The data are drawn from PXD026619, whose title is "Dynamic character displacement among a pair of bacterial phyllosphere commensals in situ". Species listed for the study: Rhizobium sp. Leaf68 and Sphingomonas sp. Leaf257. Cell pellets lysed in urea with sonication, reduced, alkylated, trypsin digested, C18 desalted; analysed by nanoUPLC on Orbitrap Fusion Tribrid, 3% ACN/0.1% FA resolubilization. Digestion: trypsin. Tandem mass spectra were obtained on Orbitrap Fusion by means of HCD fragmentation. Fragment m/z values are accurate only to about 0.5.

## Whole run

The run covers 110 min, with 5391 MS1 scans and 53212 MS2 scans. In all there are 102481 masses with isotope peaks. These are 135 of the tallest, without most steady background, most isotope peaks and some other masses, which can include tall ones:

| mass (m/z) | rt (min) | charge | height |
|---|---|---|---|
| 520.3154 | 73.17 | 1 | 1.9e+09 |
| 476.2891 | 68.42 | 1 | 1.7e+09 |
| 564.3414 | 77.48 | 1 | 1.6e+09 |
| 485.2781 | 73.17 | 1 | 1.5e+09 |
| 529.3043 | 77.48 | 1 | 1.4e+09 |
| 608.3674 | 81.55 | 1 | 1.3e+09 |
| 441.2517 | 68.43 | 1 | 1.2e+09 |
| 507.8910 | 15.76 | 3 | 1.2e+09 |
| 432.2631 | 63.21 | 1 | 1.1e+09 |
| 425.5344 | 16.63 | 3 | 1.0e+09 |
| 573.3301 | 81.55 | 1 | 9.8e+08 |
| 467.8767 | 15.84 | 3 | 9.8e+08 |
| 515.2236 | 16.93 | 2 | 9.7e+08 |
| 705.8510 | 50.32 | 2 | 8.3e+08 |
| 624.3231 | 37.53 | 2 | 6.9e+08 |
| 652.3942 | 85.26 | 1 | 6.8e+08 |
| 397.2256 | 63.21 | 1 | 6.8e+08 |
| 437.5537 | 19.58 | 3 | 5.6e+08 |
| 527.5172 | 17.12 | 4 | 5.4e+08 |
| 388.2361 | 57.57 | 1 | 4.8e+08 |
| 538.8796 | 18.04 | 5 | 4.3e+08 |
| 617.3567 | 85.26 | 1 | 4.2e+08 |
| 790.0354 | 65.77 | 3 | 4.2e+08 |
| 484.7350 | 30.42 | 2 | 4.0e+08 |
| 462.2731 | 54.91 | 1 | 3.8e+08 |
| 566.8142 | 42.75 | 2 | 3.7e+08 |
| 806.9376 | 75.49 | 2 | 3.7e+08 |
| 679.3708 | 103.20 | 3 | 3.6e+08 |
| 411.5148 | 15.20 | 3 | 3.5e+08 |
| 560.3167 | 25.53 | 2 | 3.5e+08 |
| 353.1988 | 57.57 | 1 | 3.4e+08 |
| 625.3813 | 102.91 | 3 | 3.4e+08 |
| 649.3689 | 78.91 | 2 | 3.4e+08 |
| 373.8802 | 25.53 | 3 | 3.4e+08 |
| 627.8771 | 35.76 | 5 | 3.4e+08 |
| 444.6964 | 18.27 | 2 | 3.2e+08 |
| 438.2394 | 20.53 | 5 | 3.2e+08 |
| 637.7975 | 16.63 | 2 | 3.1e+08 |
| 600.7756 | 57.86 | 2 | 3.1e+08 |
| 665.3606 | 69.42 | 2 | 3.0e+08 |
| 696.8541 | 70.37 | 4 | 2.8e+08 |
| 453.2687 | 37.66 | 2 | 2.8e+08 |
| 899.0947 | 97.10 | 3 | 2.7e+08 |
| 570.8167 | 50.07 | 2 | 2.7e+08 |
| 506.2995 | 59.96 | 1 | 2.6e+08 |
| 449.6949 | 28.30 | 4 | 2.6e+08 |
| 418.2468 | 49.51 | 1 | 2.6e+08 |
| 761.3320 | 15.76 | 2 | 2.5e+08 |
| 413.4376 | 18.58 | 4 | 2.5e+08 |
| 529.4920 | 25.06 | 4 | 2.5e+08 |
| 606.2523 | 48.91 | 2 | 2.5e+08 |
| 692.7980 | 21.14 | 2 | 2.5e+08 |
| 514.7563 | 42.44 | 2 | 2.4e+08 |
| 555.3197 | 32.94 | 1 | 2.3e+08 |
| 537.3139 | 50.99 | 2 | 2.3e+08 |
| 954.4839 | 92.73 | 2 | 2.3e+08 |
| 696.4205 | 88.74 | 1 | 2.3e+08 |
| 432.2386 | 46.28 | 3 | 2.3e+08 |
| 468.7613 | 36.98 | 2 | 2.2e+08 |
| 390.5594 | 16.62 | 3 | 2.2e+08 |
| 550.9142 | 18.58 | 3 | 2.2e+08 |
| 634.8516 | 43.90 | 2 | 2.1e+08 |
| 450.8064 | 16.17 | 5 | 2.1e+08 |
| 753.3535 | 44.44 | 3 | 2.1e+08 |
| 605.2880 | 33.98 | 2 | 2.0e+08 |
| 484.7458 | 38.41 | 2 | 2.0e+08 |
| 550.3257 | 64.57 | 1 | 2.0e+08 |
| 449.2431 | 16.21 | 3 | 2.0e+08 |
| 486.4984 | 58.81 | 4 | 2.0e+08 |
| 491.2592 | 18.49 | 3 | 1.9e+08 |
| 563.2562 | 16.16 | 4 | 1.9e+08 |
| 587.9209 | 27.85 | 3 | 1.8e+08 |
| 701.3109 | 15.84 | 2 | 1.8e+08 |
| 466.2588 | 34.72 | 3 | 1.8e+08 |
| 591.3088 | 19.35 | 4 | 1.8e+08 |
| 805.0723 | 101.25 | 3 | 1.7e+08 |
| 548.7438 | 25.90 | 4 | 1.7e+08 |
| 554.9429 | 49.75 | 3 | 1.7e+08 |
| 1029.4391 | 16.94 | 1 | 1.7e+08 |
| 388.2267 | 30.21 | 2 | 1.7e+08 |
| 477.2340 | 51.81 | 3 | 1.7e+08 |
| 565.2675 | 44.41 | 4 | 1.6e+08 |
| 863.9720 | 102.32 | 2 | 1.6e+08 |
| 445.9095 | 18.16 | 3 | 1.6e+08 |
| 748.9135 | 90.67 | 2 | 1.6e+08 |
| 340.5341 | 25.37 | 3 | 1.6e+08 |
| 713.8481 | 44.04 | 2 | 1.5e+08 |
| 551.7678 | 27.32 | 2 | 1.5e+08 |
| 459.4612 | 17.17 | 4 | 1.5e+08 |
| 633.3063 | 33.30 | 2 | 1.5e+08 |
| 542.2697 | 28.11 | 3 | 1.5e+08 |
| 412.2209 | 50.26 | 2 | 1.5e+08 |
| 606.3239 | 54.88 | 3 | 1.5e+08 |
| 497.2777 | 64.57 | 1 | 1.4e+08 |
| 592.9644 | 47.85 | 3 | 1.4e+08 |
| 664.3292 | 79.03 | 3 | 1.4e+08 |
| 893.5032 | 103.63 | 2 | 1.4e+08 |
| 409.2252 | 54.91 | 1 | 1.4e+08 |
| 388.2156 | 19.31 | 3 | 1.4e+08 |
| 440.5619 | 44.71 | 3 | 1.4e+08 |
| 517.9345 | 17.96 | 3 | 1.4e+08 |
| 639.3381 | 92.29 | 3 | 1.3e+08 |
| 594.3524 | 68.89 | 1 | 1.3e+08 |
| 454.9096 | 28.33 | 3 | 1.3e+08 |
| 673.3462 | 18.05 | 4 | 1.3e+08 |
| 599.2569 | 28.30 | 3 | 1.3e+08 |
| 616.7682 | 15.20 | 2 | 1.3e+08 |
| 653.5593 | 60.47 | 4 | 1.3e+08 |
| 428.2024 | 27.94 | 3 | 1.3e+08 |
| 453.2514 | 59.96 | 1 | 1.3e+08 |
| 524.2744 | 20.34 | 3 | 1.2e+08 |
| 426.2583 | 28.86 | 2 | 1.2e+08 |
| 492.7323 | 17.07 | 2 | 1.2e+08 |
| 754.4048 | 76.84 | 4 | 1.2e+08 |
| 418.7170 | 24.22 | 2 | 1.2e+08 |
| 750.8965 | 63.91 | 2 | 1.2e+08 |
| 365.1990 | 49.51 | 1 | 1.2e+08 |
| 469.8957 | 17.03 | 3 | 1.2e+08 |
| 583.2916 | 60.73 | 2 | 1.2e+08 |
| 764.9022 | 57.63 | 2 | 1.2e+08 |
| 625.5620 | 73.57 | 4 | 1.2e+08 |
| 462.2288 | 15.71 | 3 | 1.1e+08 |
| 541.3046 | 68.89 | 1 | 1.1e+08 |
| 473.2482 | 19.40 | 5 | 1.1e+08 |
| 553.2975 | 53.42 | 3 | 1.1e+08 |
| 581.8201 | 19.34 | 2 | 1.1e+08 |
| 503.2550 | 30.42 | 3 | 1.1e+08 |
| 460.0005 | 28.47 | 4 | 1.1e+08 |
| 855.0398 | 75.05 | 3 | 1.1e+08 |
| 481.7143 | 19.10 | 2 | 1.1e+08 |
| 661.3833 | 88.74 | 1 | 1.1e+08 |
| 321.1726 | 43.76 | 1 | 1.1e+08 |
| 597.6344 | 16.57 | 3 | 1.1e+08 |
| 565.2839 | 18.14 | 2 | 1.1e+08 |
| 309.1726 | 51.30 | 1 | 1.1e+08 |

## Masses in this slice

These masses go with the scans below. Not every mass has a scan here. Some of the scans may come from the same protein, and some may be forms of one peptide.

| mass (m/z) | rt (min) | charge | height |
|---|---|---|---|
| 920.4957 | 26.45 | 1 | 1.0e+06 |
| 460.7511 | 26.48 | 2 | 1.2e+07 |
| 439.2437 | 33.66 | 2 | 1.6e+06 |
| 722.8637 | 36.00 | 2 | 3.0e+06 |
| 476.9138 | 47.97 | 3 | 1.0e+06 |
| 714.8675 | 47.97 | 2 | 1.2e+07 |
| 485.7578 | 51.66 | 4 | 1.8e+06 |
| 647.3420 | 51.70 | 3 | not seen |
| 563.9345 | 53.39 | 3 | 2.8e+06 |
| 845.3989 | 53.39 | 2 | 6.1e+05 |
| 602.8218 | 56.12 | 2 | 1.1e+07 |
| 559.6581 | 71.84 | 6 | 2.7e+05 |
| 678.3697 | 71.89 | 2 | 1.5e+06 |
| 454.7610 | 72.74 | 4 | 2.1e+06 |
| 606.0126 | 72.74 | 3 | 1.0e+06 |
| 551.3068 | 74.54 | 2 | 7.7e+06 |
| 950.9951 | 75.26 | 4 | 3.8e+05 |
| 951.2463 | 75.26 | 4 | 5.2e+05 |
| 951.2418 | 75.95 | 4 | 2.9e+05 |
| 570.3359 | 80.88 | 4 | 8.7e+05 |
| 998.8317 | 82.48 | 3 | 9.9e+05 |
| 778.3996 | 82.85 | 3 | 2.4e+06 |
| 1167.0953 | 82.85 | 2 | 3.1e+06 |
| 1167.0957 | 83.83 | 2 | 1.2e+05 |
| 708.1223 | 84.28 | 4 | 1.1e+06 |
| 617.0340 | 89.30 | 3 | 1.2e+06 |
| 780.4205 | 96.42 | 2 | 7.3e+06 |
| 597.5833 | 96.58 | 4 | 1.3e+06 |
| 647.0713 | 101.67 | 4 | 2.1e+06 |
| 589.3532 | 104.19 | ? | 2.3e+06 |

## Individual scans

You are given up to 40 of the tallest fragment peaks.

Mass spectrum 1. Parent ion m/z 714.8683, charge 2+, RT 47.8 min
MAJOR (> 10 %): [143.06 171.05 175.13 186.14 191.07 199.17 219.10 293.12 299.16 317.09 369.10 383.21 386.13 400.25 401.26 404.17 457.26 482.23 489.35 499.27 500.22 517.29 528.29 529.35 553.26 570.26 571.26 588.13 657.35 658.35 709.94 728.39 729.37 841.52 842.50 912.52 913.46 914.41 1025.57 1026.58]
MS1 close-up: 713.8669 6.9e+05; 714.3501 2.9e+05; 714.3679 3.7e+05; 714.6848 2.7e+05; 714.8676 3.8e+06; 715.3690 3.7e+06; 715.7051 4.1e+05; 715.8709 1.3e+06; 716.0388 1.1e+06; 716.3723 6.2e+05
Fragment matches:
- y6, 728.39
- y8, 912.52
- y7, 841.52
- y5, 657.35
- y3, 400.25
- y8 iso1, 913.46
- y7 iso1, 842.50
- y6 iso1, 729.37
- y4, 528.29
- b2, 219.10
- a2, 191.07
- y9, 1025.57
- y5 iso1, 658.35
- y9 iso1, 1026.58
- b4, 404.17
- b6-H2O, 570.26
- y3 iso1, 401.26
- b5, 517.29
- b5-H2O, 499.27
- y1, 175.13
- y3-NH3, 383.21
- b4-H2O, 386.13
- a5, 489.35
- y4 iso1, 529.35
Peptide call: SMGQLALAEQPQR
P(correct): 99%
Source protein: PQQ-binding-like beta-propeller repeat protein (N4G62_01405, A0ABU5LL77, Sphingomonas sanguinis)

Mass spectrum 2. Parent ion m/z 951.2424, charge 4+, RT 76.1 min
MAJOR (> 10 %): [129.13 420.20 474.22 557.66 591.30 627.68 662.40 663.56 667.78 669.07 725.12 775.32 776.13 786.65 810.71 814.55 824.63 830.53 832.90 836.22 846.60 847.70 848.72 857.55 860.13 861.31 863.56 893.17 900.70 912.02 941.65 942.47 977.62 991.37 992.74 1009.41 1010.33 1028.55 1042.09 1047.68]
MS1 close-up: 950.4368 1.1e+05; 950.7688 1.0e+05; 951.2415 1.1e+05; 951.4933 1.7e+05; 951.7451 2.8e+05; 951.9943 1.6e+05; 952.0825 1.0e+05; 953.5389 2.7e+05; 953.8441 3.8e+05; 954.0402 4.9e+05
Fragment matches:
- b19++, 941.65
- b20++, 991.37
- y6, 662.40
- b18++, 860.13
- y1-H2O, 129.13
- b21++, 1047.68
- y9, 1009.41
- b14++, 667.78
- y9 iso1, 1010.33
- y8 or b9-H2O, 846.60
- y4, 420.20
- y7, 775.32
- b17++, 810.71
- b15++, 725.12
Peptide call: AKPSGPLRGSPTIAN[Deamidated]GNVYVLTQDNQLYAINQTDGK
P(correct): 35%
Source protein: a variant or close relative of PQQ-binding-like beta-propeller repeat protein (N4G62_01405, A0ABU5LL77, Sphingomonas sanguinis), if the peptide is right

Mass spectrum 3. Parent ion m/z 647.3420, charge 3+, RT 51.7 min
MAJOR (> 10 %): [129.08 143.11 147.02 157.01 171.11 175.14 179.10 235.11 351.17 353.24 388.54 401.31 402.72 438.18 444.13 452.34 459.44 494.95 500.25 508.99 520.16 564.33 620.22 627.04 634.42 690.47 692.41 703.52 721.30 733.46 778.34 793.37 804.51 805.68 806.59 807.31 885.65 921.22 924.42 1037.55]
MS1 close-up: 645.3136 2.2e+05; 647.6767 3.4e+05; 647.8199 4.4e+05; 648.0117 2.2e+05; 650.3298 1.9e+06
Fragment matches:
- y6, 692.41
- b8++, 402.72
- a2, 143.11
- b2, 171.11
- b9++, 452.34
- y8, 924.42
- y7, 793.37
- y17++, 921.22
- y16++, 885.65
- b7, 733.46
- b10++, 508.99
- y9, 1037.55
- b8, 804.51
- b4-H2O, 353.24
- y1, 175.14
- y13++, 721.30
Peptide call: VAAEKPHAVIMTGDLTMR
P(correct): 99%
Source protein: Metallophosphoesterase (N4G62_02300, A0ABU5LLQ6, Sphingomonas sanguinis)

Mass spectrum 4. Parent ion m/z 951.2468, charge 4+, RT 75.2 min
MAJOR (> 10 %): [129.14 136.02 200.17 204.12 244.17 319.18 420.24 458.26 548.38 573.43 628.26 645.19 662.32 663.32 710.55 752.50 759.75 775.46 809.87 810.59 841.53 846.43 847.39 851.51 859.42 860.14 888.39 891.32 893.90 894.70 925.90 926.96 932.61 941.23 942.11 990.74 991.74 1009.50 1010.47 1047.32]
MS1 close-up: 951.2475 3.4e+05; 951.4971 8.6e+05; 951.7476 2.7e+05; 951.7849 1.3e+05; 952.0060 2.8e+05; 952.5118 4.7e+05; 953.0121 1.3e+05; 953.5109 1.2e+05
Fragment matches:
- y6, 662.32
- y8, 846.43
- b20++, 990.74
- y9, 1009.50
- y7, 775.46
- y1-H2O, 129.14
- b19++, 941.23
- b26+++, 893.90
- immonium Y, 136.02
- b21++, 1047.32
- y4, 420.24
- b18++, 859.42
- y8 iso1, 847.39
- y6 iso1, 663.32
- b17++, 809.87
- y9 iso1, 1010.47
- b18+++, 573.43
- b2, 200.17
- y2, 204.12
- y5, 548.38
- y3, 319.18
Peptide call: AKPSGPLRGSPTIANGNVYVLTQDNQLYAINQTDGK as its M+1 isotope
P(correct): 85%
Source protein: a variant or close relative of PQQ-binding-like beta-propeller repeat protein (N4G62_01405, A0ABU5LL77, Sphingomonas sanguinis)

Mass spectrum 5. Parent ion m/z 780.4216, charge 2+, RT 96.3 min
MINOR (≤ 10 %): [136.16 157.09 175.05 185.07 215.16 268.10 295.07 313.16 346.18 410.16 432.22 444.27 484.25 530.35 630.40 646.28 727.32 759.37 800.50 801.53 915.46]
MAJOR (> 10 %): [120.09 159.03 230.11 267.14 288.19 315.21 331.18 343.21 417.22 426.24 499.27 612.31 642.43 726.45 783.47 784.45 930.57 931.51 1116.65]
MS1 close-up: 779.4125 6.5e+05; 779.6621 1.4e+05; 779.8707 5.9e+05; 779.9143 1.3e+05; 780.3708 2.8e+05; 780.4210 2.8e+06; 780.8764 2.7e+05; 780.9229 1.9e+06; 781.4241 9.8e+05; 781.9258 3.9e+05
Fragment matches:
- y8, 783.47
- y9, 930.57
- b3, 230.11
- immonium F, 120.09
- y7, 726.45
- b9, 931.51
- a4, 315.21
- y8 iso1, 784.45
- y10, 1116.65
- b5-H2O, 426.24
- b4, 343.21
- b6-H2O, 612.31
- y4, 417.22
- y1, 175.05
- y3, 346.18
- b5, 444.27
- y7 iso1, 727.32
- b6, 630.40
- y5, 530.35
- b7-H2O, 759.37
- y1-H2O, 157.09
Peptide call: TGAITWFGPVLAGNR
P(correct): 99%
Source protein: PQQ-binding-like beta-propeller repeat protein (N4G62_01405, A0ABU5LL77, Sphingomonas sanguinis)

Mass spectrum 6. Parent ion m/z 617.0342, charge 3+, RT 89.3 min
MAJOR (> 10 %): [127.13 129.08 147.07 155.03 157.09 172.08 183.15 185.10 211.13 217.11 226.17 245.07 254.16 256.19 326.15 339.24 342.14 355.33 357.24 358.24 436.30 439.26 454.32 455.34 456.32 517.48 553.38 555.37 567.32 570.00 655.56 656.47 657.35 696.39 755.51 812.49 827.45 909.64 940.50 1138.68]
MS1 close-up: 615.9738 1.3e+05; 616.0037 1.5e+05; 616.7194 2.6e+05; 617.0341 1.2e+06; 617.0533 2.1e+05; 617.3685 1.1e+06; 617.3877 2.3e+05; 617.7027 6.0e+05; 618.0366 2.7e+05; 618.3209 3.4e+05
Fragment matches:
- y9++, 455.34
- y3, 357.24
- y6, 656.47
- y8, 812.49
- a2, 217.11
- y4, 456.32
- y9, 909.64
- b7, 827.45
- y1, 147.07
- b8, 940.50
- y1-H2O, 129.08
- y5, 555.37
- y7, 755.51
- y4-NH3, 439.26
- y3-H2O, 339.24
- b2, 245.07
- y6 iso1, 657.35
- y3 iso1, 358.24
Peptide call: MIEKPLDLPGVTVVPLK
P(correct): 99%
Source protein: Metallophosphoesterase (N4G62_02300, A0ABU5LLQ6, Sphingomonas sanguinis)

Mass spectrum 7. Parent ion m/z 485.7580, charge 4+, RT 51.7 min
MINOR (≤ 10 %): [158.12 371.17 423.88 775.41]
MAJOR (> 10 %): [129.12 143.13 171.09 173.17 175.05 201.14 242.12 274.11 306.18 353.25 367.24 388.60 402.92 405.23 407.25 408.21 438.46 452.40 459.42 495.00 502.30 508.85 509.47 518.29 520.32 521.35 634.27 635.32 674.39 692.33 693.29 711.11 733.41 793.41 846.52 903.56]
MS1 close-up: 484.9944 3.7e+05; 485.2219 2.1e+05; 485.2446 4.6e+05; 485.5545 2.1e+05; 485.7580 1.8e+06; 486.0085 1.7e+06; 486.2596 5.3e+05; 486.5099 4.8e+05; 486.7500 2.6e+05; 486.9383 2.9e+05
Same neutral mass as scan 3, at another charge and at about the same time. The peaks in common include scan 3's b2, b7, b8++, b9++, b10++, y1, y6 and y7.
Fragment matches:
- y3, 407.25
- b9++, 452.40
- b8++, 402.92
- y4, 520.32
- b2, 171.09
- a2, 143.13
- y2, 306.18
- y1, 175.05
- b10++, 508.85
- y6, 692.33
- y5, 635.32
- y3 iso1, 408.21
- b7, 733.41
- b4-H2O, 353.25
- y4 iso1, 521.35
- b14++, 711.11
- y6 iso1, 693.29
- y6-H2O, 674.39
- b9, 903.56
- b7++, 367.24
- y7, 793.41
- y4-H2O, 502.30
- b3, 242.12
- y7-H2O, 775.41
- b4, 371.17
- y1-NH3, 158.12
Peptide call: VAAEKPHAVIMTGDLTMR
P(correct): 99%
Source protein: Metallophosphoesterase (N4G62_02300, A0ABU5LLQ6, Sphingomonas sanguinis)

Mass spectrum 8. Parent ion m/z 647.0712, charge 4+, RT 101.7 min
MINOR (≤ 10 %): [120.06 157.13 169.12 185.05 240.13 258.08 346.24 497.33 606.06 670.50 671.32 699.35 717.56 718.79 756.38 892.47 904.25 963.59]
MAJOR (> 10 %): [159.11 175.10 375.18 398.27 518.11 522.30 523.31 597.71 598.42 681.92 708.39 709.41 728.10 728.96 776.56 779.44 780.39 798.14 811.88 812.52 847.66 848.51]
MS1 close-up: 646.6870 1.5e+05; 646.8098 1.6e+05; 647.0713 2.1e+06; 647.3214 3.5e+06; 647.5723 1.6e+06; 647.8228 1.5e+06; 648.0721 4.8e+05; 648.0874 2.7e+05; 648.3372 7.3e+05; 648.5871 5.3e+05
Fragment matches:
- b13++, 728.10
- y5, 708.39
- b16++, 847.66
- y4, 522.30
- y6, 779.44
- b15++, 811.88
- y5 iso1, 709.41
- immonium W, 159.11
- y3, 375.18
- b14++, 776.56
- b3, 398.27
- b14+++ or y9++, 518.11
- y1, 175.10
- y4 iso1, 523.31
- y7, 892.47
- b12++, 670.50
- b4, 497.33
- immonium F, 120.06
- b11++, 606.06
- y8, 963.59
- b6, 699.35
- b17++, 904.25
- y1-H2O, 157.13
Peptide call: LFHVSDVHFGAEDPAALAWFAER
P(correct): 99%
Source protein: Metallophosphoesterase (N4G62_02300, A0ABU5LLQ6, Sphingomonas sanguinis)

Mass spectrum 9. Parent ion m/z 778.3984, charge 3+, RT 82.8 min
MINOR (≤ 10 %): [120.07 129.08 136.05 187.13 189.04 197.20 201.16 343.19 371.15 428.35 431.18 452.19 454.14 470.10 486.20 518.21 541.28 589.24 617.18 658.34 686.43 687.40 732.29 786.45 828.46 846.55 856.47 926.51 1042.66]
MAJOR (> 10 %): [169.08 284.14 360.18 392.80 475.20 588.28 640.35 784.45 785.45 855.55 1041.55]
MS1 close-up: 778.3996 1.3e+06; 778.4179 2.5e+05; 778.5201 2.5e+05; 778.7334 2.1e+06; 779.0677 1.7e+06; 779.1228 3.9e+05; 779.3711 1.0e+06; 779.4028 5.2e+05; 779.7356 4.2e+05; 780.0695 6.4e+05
Fragment matches:
- y7, 784.45
- y7++, 392.80
- y7 iso1, 785.45
- y5, 588.28
- y3, 360.18
- y8, 855.55
- y4, 475.20
- b3-H2O, 284.14
- y10, 1041.55
- y9, 926.51
- y6, 687.40
- y5 iso1, 589.24
- b2, 189.04
- y8 iso1, 856.47
- b7-H2O, 658.34
- y8++, 428.35
- b4-H2O, 371.15
- y3-NH3, 343.19
Peptide call: TSISTSVSTLSDIDAAPVIDQGR
P(correct): 90%
Source protein: PQQ-binding-like beta-propeller repeat protein (N4G62_01405, A0ABU5LL77, Sphingomonas sanguinis)

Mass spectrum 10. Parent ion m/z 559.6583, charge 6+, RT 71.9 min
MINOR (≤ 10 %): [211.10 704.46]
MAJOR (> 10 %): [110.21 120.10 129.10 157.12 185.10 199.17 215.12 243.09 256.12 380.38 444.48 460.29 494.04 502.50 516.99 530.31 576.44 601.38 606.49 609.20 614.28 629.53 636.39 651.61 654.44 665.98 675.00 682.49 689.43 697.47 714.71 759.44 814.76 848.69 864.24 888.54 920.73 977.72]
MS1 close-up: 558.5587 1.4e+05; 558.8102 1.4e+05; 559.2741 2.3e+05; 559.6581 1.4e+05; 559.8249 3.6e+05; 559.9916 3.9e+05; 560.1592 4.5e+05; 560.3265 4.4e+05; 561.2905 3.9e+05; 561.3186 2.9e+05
Fragment matches:
- a2, 157.12
- b2, 185.10
- y12++, 606.49
- y18++, 920.73
- y8++, 380.38
- y16++, 814.76
- y8, 759.44
- b3, 256.12
- y1-H2O, 129.10
- y24+++, 848.69
- y17++, 864.24
- y13++, 675.00
- y9, 888.54
- immonium H, 110.21
- y18+++, 614.28
Peptide call: ALALIEQAPKDHLILVAAHHPLIEGPTKGTAK
P(correct): 90%
Source protein: a variant or close relative of Metallophosphoesterase (N4G62_02300, A0ABU5LLQ6, Sphingomonas sanguinis)

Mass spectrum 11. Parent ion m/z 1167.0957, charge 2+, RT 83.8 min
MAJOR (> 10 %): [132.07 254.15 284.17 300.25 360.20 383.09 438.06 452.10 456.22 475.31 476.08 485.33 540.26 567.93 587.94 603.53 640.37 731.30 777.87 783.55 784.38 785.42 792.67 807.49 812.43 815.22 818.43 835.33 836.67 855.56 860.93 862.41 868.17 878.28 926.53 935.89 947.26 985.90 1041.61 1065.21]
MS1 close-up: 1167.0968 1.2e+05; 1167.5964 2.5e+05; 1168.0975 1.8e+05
The same neutral mass as scan 9, in a different charge state. The peaks in common include scan 9's y3, y4, y7, y8, y9 and y10.
Fragment matches:
- y7, 784.38
- y8, 855.56
- y4, 475.31
- y3, 360.20
- y9, 926.53
- y7 iso1, 785.42
- y10, 1041.61
- b3-H2O, 284.17
Peptide call: TSISTSVSTLSDIDAAPVIDQGR
P(correct): 90%
Source protein: PQQ-binding-like beta-propeller repeat protein (N4G62_01405, A0ABU5LL77, Sphingomonas sanguinis)

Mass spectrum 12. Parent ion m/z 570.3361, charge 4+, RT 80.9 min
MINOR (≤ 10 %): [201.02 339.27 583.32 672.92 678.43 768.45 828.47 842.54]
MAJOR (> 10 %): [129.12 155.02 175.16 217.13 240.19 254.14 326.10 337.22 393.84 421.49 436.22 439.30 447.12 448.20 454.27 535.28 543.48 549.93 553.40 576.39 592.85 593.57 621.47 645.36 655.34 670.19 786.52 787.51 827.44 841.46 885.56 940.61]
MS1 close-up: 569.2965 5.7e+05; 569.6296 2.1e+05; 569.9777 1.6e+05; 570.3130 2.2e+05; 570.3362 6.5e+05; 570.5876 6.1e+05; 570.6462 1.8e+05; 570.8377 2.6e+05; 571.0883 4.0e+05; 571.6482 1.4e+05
Against scan 6, this peptide measures about 429.23 Da heavier. The peaks in common include scan 6's b7 and b8. Moved by the same mass, divided by the ion's charge: scan 6's y1 to 576.39 (y5 here), y3 to 786.52 (y7 here), y4 to 885.56 (y8 here), y9++ to 670.19 (y13++ here).
Fragment matches:
- y13+++, 447.12
- y7, 786.52
- y13++, 670.19
- a2, 217.13
- y7++, 393.84
- y10++, 543.48
- y12++, 621.47
- b7, 827.44
- y7 iso1, 787.51
- b8, 940.61
- y5, 576.39
- y8, 885.56
- y11++, 592.85
- y1, 175.16
- b7 iso1, 828.47
- y7-H2O, 768.45
Peptide call: MIEKPLDLPGVTVVPLKTTAR
P(correct): 99%
Source protein: Metallophosphoesterase (N4G62_02300, A0ABU5LLQ6, Sphingomonas sanguinis)

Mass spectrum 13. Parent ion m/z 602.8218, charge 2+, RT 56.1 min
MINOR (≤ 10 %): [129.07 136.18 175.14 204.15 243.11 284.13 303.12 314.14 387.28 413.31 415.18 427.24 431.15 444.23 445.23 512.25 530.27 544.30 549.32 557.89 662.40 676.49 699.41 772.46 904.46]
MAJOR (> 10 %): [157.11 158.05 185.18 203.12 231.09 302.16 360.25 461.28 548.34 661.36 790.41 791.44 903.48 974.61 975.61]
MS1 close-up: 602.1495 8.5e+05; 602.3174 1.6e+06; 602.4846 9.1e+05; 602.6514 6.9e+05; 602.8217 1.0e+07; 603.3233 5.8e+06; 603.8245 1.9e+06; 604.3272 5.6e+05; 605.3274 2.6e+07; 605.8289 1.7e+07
Fragment matches:
- a2, 203.12
- y9, 974.61
- y6, 661.36
- y7, 790.41
- b2, 231.09
- b3, 302.16
- y5, 548.34
- y8, 903.48
- y1-NH3, 158.05
- y9 iso1, 975.61
- y4, 461.28
- y7 iso1, 791.44
- y3, 360.25
- y1-H2O, 157.11
- y6 iso1, 662.40
- y1, 175.14
- a4, 387.28
- y5 iso1, 549.32
- b4, 415.18
- y8 iso1, 904.46
- y7-H2O, 772.46
- b5, 544.30
- y5-H2O, 530.27
- y4-NH3, 444.23
- b3-H2O, 284.13
Peptide call: MVALELSTGQR
P(correct): 99%
Source protein: PQQ-binding-like beta-propeller repeat protein (N4G62_01405, A0ABU5LL77, Sphingomonas sanguinis)

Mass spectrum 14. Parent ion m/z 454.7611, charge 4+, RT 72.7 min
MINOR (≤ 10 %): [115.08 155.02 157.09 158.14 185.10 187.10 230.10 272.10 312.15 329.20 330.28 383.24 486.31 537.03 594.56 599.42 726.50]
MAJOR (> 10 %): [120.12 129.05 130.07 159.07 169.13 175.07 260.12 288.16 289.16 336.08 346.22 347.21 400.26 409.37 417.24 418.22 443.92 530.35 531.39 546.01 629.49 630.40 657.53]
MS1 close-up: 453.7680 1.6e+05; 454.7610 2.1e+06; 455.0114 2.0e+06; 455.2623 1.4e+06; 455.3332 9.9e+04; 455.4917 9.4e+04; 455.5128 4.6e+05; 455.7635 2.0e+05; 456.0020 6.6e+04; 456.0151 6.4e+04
Compared with scan 5, the neutral mass is about 256.19 Da heavier. Recurring here: scan 5's y1, y3, y4, y5 and y7. Moved by the same mass: that scan's b3 to 486.31 (b5 here), b4 to 599.42 (b6 here).
Fragment matches:
- y4, 417.24
- y5, 530.35
- y3, 346.22
- y5 iso1, 531.39
- immonium W, 159.07
- b10++, 546.01
- immonium F, 120.12
- y4 iso1, 418.22
- y6, 629.49
- y1, 175.07
- y2, 289.16
- b8++, 443.92
- b2++, 129.05
- y4-NH3, 400.26
- y1-H2O, 157.09
- b11++, 594.56
- a3, 330.28
- b5, 486.31
- y2-NH3, 272.10
- y8-H2O++, 383.24
- b6, 599.42
- y3-NH3, 329.20
- y7, 726.50
Peptide call: KKTGAITWFGPVLAGNR
P(correct): 99%
Source protein: PQQ-binding-like beta-propeller repeat protein (N4G62_01405, A0ABU5LL77, Sphingomonas sanguinis)

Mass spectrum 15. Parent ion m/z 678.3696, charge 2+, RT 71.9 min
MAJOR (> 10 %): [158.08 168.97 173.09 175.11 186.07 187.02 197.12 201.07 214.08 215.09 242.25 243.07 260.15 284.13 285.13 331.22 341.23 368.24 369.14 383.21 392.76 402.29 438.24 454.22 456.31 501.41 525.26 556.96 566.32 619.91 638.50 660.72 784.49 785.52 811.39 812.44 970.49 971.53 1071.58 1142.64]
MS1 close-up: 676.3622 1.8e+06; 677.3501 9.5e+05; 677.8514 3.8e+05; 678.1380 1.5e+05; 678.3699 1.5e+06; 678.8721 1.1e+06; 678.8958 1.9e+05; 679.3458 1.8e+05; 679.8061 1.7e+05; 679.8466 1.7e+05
Fragment matches:
- y7, 784.49
- b2, 214.08
- y9, 970.49
- b3, 285.13
- y10, 1071.58
- y4, 402.29
- y7 iso1, 785.52
- b2-NH3, 197.12
- a2, 186.07
- y7++, 392.76
- b4-NH3, 369.14
- y9 iso1, 971.53
- y5, 501.41
- y11, 1142.64
- b4-H2O, 368.24
- y2, 260.15
- y3, 331.22
Peptide call: VNATGEPWVAALK
P(correct): 99%
Source protein: Dienelactone hydrolase family protein (N4G62_16120, A0ABU5LUF9, Sphingomonas sanguinis)

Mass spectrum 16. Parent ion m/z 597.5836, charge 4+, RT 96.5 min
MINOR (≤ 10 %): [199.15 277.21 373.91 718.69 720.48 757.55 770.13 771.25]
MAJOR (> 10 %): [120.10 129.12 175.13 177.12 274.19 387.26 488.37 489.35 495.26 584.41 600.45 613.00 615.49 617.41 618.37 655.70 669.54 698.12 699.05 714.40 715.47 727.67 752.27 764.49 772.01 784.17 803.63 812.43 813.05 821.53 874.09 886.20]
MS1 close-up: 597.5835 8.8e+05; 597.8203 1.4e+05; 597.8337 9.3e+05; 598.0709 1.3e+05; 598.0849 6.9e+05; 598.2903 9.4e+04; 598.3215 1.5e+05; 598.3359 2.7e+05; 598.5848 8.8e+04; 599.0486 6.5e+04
Fragment matches: -
Peptide call: unassigned

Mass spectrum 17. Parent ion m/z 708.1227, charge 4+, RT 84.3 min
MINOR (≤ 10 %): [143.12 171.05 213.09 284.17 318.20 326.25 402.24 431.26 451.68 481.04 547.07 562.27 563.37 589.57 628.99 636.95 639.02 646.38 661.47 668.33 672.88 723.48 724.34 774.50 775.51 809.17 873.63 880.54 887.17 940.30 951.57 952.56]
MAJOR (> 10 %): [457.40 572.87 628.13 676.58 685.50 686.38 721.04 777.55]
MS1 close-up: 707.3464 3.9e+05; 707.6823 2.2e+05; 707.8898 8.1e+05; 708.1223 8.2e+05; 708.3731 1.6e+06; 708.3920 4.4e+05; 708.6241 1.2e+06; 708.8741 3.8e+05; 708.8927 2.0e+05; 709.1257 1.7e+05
Fragment matches:
- y13++, 685.50
- y11++, 572.87
- y14++, 721.04
- y15++, 777.55
- b2, 171.05
- y12++, 636.95
- a2, 143.12
- b10, 951.57
- b9, 880.54
- b13++, 639.02
- y3, 402.24
- y18++, 940.30
- y5, 646.38
- b3, 284.17
- b10 iso1, 952.56
Peptide call: VALAGFHAIAPDLLAPQGGTPADEDRAR
P(correct): 90%
Source protein: Dienelactone hydrolase family protein (N4G62_16120, A0ABU5LUF9, Sphingomonas sanguinis)

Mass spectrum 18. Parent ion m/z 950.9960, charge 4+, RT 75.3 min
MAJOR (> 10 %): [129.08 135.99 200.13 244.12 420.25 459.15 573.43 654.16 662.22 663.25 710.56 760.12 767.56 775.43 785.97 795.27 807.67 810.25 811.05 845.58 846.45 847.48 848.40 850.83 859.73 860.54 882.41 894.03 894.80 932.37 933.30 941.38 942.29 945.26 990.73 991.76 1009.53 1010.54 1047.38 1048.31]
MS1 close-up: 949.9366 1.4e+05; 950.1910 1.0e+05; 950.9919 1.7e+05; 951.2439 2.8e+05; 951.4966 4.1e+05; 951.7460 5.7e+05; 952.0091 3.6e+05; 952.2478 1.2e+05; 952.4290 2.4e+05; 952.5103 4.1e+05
Fragment matches:
- b18++, 859.73
- y6, 662.22
- y8, 846.45
- b20++, 990.73
- y1-H2O, 129.08
- immonium Y, 135.99
- b17++, 810.25
- b19++, 941.38
- b26+++, 894.03
- y7, 775.43
- b21++ or b30+++, 1047.38
- y4, 420.25
- y9, 1009.53
- b2, 200.13
- b18+++, 573.43
Peptide call: AKPSGPLRGSPTIANGNVYVLTQDNQLYAINQTDGK
P(correct): 90%
Source protein: a variant or close relative of PQQ-binding-like beta-propeller repeat protein (N4G62_01405, A0ABU5LL77, Sphingomonas sanguinis)

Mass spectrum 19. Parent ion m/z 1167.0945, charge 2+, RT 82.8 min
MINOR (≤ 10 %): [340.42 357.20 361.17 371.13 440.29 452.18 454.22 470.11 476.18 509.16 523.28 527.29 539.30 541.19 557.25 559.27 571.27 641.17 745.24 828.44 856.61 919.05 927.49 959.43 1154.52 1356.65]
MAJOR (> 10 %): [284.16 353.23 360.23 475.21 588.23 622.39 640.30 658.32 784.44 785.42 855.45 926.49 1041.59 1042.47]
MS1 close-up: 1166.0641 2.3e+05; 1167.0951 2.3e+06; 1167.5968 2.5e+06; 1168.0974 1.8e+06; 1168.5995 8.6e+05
Same neutral mass as scan 9, in a different charge state and at about the same time. Shared peaks include that scan's y3, y4, y5, y7, y8, y9 and y10.
Fragment matches:
- y7, 784.44
- y8, 855.45
- y7 iso1, 785.42
- y4, 475.21
- y3, 360.23
- y5, 588.23
- y9, 926.49
- y10, 1041.59
- b3-H2O, 284.16
- b7-H2O, 658.32
- y10 iso1, 1042.47
- b4-H2O, 371.13
- b10-H2O, 959.43
- y9 iso1, 927.49
- y8 iso1, 856.61
- y4 iso1, 476.18
- y5-NH3, 571.27
- b6-H2O, 559.27
- b8-H2O, 745.24
- y13, 1356.65
- y11, 1154.52
Peptide call: TSISTSVSTLSDIDAAPVIDQGR
P(correct): 90%
Source protein: PQQ-binding-like beta-propeller repeat protein (N4G62_01405, A0ABU5LL77, Sphingomonas sanguinis)

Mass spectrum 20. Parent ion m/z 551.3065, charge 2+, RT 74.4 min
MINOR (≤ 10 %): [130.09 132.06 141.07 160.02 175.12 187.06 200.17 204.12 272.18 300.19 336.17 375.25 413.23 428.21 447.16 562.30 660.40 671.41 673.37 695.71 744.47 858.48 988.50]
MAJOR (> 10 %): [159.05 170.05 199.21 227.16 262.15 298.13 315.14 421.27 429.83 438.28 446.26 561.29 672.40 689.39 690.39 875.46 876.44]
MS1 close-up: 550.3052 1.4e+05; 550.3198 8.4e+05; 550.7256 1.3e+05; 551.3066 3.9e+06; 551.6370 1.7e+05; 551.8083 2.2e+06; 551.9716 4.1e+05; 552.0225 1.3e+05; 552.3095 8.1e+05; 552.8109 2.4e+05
Fragment matches:
- y7, 875.46
- y5, 561.29
- y6, 689.39
- a2, 199.21
- immonium W, 159.05
- y4, 446.26
- y7++, 438.28
- b2, 227.16
- y7 iso1, 876.44
- y6 iso1, 690.39
- y2, 262.15
- y1, 175.12
- y5 iso1, 562.30
- y8, 988.50
- y3, 375.25
- y6-H2O, 671.41
- b3, 413.23
- y5-H2O++, 272.18
- y6-H2O++, 336.17
- y4-H2O, 428.21
- y4 iso1, 447.16
- y7-NH3, 858.48
Peptide call: LLWQDALSR
P(correct): 99%
Source protein: PQQ-binding-like beta-propeller repeat protein (N4G62_01405, A0ABU5LL77, Sphingomonas sanguinis)

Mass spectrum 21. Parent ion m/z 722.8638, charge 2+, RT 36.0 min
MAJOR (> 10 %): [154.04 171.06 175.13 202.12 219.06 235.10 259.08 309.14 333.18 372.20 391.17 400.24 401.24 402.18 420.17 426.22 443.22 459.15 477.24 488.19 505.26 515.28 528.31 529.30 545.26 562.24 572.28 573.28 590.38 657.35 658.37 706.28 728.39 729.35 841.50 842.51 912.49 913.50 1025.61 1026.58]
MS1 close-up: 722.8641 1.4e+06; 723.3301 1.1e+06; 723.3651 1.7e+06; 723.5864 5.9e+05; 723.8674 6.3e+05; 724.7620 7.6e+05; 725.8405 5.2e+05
Against scan 1, the neutral mass is about 15.99 Da heavier. The peaks in common include scan 1's y1, y3, y4, y5, y6, y7, y8 and y9. Moved by the same mass: scan 1's b2 to 235.10, b4 to 420.17.
Fragment matches:
- y6, 728.39
- y8, 912.49
- y7, 841.50
- y3, 400.24
- b4, 420.17
- y4, 528.31
- b2, 235.10
- y5, 657.35
- y8 iso1, 913.50
- a5, 505.26
- y7 iso1, 842.51
- y6 iso1, 729.35
- y9, 1025.61
- y3 iso1, 401.24
- y9 iso1, 1026.58
- b5-H2O, 515.28
- y1, 175.13
- y4 iso1, 529.30
Peptide call: SM[Oxidation]GQLALAEQPQR
P(correct): 99%
Source protein: PQQ-binding-like beta-propeller repeat protein (N4G62_01405, A0ABU5LL77, Sphingomonas sanguinis)

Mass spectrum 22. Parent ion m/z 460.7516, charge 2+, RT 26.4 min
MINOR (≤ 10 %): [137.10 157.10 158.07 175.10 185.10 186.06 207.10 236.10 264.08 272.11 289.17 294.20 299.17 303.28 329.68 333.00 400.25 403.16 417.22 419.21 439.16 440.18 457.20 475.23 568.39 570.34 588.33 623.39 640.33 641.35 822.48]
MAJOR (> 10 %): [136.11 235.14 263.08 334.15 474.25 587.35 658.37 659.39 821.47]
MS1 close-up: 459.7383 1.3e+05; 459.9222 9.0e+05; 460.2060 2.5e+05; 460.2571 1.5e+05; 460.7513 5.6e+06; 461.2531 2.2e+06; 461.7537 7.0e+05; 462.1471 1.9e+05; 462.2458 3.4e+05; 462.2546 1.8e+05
Fragment matches:
- y7, 658.37
- a2, 235.14
- y5, 474.25
- immonium Y, 136.11
- b2, 263.08
- y6, 587.35
- b3, 334.15
- y8, 821.47
- y7 iso1, 659.39
- y3, 289.17
- y1-H2O, 157.10
- y5 iso1, 475.23
- y5-NH3, 457.20
- y1, 175.10
- y4, 417.22
- y7-NH3, 641.35
- y6 iso1, 588.33
- y3-NH3, 272.11
- y8 iso1, 822.48
- y7-H2O, 640.33
- y4-NH3, 400.25
- y6++, 294.20
- y6-NH3, 570.34
Peptide call: VYALGQGGR
P(correct): 99%
Source protein: PQQ-binding-like beta-propeller repeat protein (N4G62_01405, A0ABU5LL77, Sphingomonas sanguinis)

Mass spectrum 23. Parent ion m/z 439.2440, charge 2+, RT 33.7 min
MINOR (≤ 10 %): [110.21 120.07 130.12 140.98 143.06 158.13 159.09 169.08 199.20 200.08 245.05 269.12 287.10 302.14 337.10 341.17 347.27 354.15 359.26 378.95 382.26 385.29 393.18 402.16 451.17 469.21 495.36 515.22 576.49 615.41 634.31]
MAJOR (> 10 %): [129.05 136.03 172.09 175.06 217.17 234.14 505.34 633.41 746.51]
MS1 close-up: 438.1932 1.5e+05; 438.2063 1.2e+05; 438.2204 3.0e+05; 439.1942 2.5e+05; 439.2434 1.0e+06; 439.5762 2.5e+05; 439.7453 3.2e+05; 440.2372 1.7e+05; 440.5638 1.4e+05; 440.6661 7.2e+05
Fragment matches:
- a2, 217.17
- y7, 633.41
- y1-H2O, 129.05
- y2, 234.14
- y5, 505.34
- y8, 746.51
- y3, 347.27
- y6, 576.49
- b3, 302.14
- y7 iso1, 634.31
- y7-H2O, 615.41
Peptide call: MIGAGTLSK
P(correct): 99%
Source protein: Metallophosphoesterase (N4G62_02300, A0ABU5LLQ6, Sphingomonas sanguinis)

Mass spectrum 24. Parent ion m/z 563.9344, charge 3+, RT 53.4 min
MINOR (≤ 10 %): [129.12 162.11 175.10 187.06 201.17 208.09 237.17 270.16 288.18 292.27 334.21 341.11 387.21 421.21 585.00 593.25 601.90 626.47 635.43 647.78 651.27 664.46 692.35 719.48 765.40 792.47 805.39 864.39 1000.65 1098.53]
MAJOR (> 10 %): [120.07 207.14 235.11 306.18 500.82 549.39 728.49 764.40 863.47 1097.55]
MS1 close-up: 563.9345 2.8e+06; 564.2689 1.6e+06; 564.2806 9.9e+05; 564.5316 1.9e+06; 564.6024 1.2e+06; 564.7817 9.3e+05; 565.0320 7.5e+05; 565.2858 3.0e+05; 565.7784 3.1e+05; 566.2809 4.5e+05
Fragment matches:
- a2, 207.14
- y13++, 728.49
- y2, 306.18
- y9++, 549.39
- b2, 235.11
- y6, 764.40
- y7, 863.47
- y8++, 500.82
- immonium F, 120.07
- y9, 1097.55
- y11++ or b12++, 635.43
- y5, 651.27
- y2-H2O, 288.18
- y13-H2O++, 719.48
- y1, 175.10
- y6 iso1, 765.40
- y7 iso1, 864.39
- y10++, 585.00
- y9 iso1, 1098.53
- b3, 292.27
- b6, 593.25
Peptide call: SFGETAPHVITEDMR
P(correct): 99%
Source protein: Metallophosphoesterase (N4G62_02300, A0ABU5LLQ6, Sphingomonas sanguinis)

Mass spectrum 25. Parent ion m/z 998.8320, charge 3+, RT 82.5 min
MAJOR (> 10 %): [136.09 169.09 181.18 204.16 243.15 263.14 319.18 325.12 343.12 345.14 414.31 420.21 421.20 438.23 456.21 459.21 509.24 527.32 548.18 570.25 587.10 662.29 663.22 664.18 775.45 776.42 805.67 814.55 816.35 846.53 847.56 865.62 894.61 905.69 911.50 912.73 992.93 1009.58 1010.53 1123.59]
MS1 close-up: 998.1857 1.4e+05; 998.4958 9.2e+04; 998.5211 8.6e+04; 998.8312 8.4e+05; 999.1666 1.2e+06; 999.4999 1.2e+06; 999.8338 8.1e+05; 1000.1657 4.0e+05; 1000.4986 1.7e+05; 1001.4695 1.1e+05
Compared with scan 18, this peptide measures about 806.48 Da lighter. Shared peaks include that scan's y4, y6, y7, y8 and y9.
Fragment matches:
- y6, 662.29
- y8, 846.53
- y9, 1009.58
- b5-H2O, 438.23
- y7, 775.45
- y4, 420.21
- y6 iso1, 663.22
- y3, 319.18
- y9 iso1, 1010.53
- b4-H2O, 325.12
- b6-H2O, 509.24
- b5, 456.21
- y8 iso1, 847.56
- y2, 204.16
- immonium Y, 136.09
- b4, 343.12
- b10 or y16++, 911.50
- y5, 548.18
- b16++, 816.35
- prec-H2O+++, 992.93
- b6, 527.32
- y4 iso1, 421.20
Peptide call: GSPTIANGNVYVLTQDNQLYAINQTDGK
P(correct): 90%
Source protein: a variant or close relative of PQQ-binding-like beta-propeller repeat protein (N4G62_01405, A0ABU5LL77, Sphingomonas sanguinis)

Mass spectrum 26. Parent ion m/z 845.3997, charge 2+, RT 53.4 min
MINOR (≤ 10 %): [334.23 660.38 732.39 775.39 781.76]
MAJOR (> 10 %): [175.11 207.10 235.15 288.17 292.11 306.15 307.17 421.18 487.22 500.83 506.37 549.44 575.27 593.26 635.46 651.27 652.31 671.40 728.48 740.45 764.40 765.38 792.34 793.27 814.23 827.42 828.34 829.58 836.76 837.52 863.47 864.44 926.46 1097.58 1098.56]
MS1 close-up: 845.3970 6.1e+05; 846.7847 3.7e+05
The same neutral mass as scan 24, at another charge and at about the same time. The peaks in common include that scan's y2, y5, y6, y7, y8++, y9, y9++ and y13++.
Fragment matches:
- y2, 306.15
- y9, 1097.58
- y13++, 728.48
- y9++, 549.44
- y6, 764.40
- b2, 235.15
- y9 iso1, 1098.56
- y5, 651.27
- a2, 207.10
- b9, 926.46
- y7, 863.47
- y1, 175.11
- b6-H2O, 575.27
- y6 iso1, 765.38
- y11++ or b12++, 635.46
- b8, 827.42
- y3 or b4, 421.18
- y8++, 500.83
- b6, 593.26
- y7 iso1, 864.44
- b3, 292.11
- y2-H2O, 288.17
Peptide call: SFGETAPHVITEDMR
P(correct): 99%
Source protein: Metallophosphoesterase (N4G62_02300, A0ABU5LLQ6, Sphingomonas sanguinis)

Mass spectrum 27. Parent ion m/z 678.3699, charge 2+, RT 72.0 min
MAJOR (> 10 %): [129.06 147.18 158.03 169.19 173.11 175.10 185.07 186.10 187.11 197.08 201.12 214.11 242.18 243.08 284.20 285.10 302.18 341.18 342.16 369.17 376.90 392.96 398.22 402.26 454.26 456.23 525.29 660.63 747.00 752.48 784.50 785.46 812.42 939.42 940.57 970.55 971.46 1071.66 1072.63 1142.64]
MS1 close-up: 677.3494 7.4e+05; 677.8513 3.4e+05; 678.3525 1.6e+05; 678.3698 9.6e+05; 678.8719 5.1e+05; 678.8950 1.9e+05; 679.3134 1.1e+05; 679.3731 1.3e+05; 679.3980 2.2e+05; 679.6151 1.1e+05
The same precursor as scan 15 and at about the same time. Shared peaks include that scan's b2, b3, y4, y7, y7++, y9, y10 and y11.
Fragment matches:
- y7, 784.50
- b2, 214.11
- y9, 970.55
- y10, 1071.66
- b3, 285.10
- y7 iso1, 785.46
- a2, 186.10
- b4-NH3, 369.17
- y4, 402.26
- y2-NH3, 243.08
- b2-NH3, 197.08
- y7++, 392.96
- y1-H2O, 129.06
- y2-H2O, 242.18
- y10 iso1, 1072.63
- y11, 1142.64
- y1, 147.18
- y9 iso1, 971.46
Peptide call: VNATGEPWVAALK
P(correct): 99%
Source protein: Dienelactone hydrolase family protein (N4G62_16120, A0ABU5LUF9, Sphingomonas sanguinis)

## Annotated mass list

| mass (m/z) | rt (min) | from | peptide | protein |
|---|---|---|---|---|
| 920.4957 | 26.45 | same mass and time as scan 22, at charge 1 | VYALGQGGR | PQQ-binding-like beta-propeller repeat protein (A0ABU5LL77) |
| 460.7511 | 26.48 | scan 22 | VYALGQGGR | PQQ-binding-like beta-propeller repeat protein (A0ABU5LL77) |
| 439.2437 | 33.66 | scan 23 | MIGAGTLSK | Metallophosphoesterase (A0ABU5LLQ6) |
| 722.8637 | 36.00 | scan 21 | SM[Oxidation]GQLALAEQPQR | PQQ-binding-like beta-propeller repeat protein (A0ABU5LL77) |
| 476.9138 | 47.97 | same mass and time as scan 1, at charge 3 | SMGQLALAEQPQR | PQQ-binding-like beta-propeller repeat protein (A0ABU5LL77) |
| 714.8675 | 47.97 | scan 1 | SMGQLALAEQPQR | PQQ-binding-like beta-propeller repeat protein (A0ABU5LL77) |
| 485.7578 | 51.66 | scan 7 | VAAEKPHAVIMTGDLTMR | Metallophosphoesterase (A0ABU5LLQ6) |
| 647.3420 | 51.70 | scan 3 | VAAEKPHAVIMTGDLTMR | Metallophosphoesterase (A0ABU5LLQ6) |
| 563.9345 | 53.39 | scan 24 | SFGETAPHVITEDMR | Metallophosphoesterase (A0ABU5LLQ6) |
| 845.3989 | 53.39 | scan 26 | SFGETAPHVITEDMR | Metallophosphoesterase (A0ABU5LLQ6) |
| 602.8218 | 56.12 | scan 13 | MVALELSTGQR | PQQ-binding-like beta-propeller repeat protein (A0ABU5LL77) |
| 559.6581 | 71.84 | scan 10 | ALALIEQAPKDHLILVAAHHPLIEGPTKGTAK | a variant or close relative of Metallophosphoesterase (A0ABU5LLQ6) |
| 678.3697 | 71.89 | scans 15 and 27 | VNATGEPWVAALK | Dienelactone hydrolase family protein (A0ABU5LUF9) |
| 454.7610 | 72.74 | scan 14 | KKTGAITWFGPVLAGNR | PQQ-binding-like beta-propeller repeat protein (A0ABU5LL77) |
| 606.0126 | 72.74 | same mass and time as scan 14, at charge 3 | KKTGAITWFGPVLAGNR | PQQ-binding-like beta-propeller repeat protein (A0ABU5LL77) |
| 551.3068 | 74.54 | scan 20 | LLWQDALSR | PQQ-binding-like beta-propeller repeat protein (A0ABU5LL77) |
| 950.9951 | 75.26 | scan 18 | AKPSGPLRGSPTIANGNVYVLTQDNQLYAINQTDGK | a variant or close relative of PQQ-binding-like beta-propeller repeat protein (A0ABU5LL77) |
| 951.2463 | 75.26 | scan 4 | AKPSGPLRGSPTIANGNVYVLTQDNQLYAINQTDGK as its M+1 isotope | a variant or close relative of PQQ-binding-like beta-propeller repeat protein (A0ABU5LL77) |
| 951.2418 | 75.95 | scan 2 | AKPSGPLRGSPTIAN[Deamidated]GNVYVLTQDNQLYAINQTDGK (only a guess) | a variant or close relative of PQQ-binding-like beta-propeller repeat protein (A0ABU5LL77), if the peptide is right |
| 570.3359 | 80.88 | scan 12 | MIEKPLDLPGVTVVPLKTTAR | Metallophosphoesterase (A0ABU5LLQ6) |
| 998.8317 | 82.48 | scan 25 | GSPTIANGNVYVLTQDNQLYAINQTDGK | a variant or close relative of PQQ-binding-like beta-propeller repeat protein (A0ABU5LL77) |
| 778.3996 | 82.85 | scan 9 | TSISTSVSTLSDIDAAPVIDQGR | PQQ-binding-like beta-propeller repeat protein (A0ABU5LL77) |
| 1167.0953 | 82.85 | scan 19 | TSISTSVSTLSDIDAAPVIDQGR | PQQ-binding-like beta-propeller repeat protein (A0ABU5LL77) |
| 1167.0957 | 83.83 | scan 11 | TSISTSVSTLSDIDAAPVIDQGR | PQQ-binding-like beta-propeller repeat protein (A0ABU5LL77) |
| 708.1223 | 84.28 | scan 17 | VALAGFHAIAPDLLAPQGGTPADEDRAR | Dienelactone hydrolase family protein (A0ABU5LUF9) |
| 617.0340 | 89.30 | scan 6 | MIEKPLDLPGVTVVPLK | Metallophosphoesterase (A0ABU5LLQ6) |
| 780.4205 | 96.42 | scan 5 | TGAITWFGPVLAGNR | PQQ-binding-like beta-propeller repeat protein (A0ABU5LL77) |
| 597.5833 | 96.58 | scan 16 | unlabelled | - |
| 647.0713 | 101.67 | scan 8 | LFHVSDVHFGAEDPAALAWFAER | Metallophosphoesterase (A0ABU5LLQ6) |
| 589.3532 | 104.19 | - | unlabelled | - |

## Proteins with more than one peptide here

- Scans 1, 4, 5, 9, 11, 13, 14, 18, 19, 20, 21, 22 and 25: 9 peptides of PQQ-binding-like beta-propeller repeat protein (N4G62_01405, A0ABU5LL77, Sphingomonas sanguinis) or of its close relatives. Scan 2 may belong here too.
- Scans 3, 6, 7, 8, 10, 12, 23, 24 and 26: 7 peptides of Metallophosphoesterase (N4G62_02300, A0ABU5LLQ6, Sphingomonas sanguinis) or of its close relatives.
- Scans 15, 17 and 27: 2 peptides of Dienelactone hydrolase family protein (N4G62_16120, A0ABU5LUF9, Sphingomonas sanguinis). These scans cover residues 115-142 and 231-243 of its 293 residues.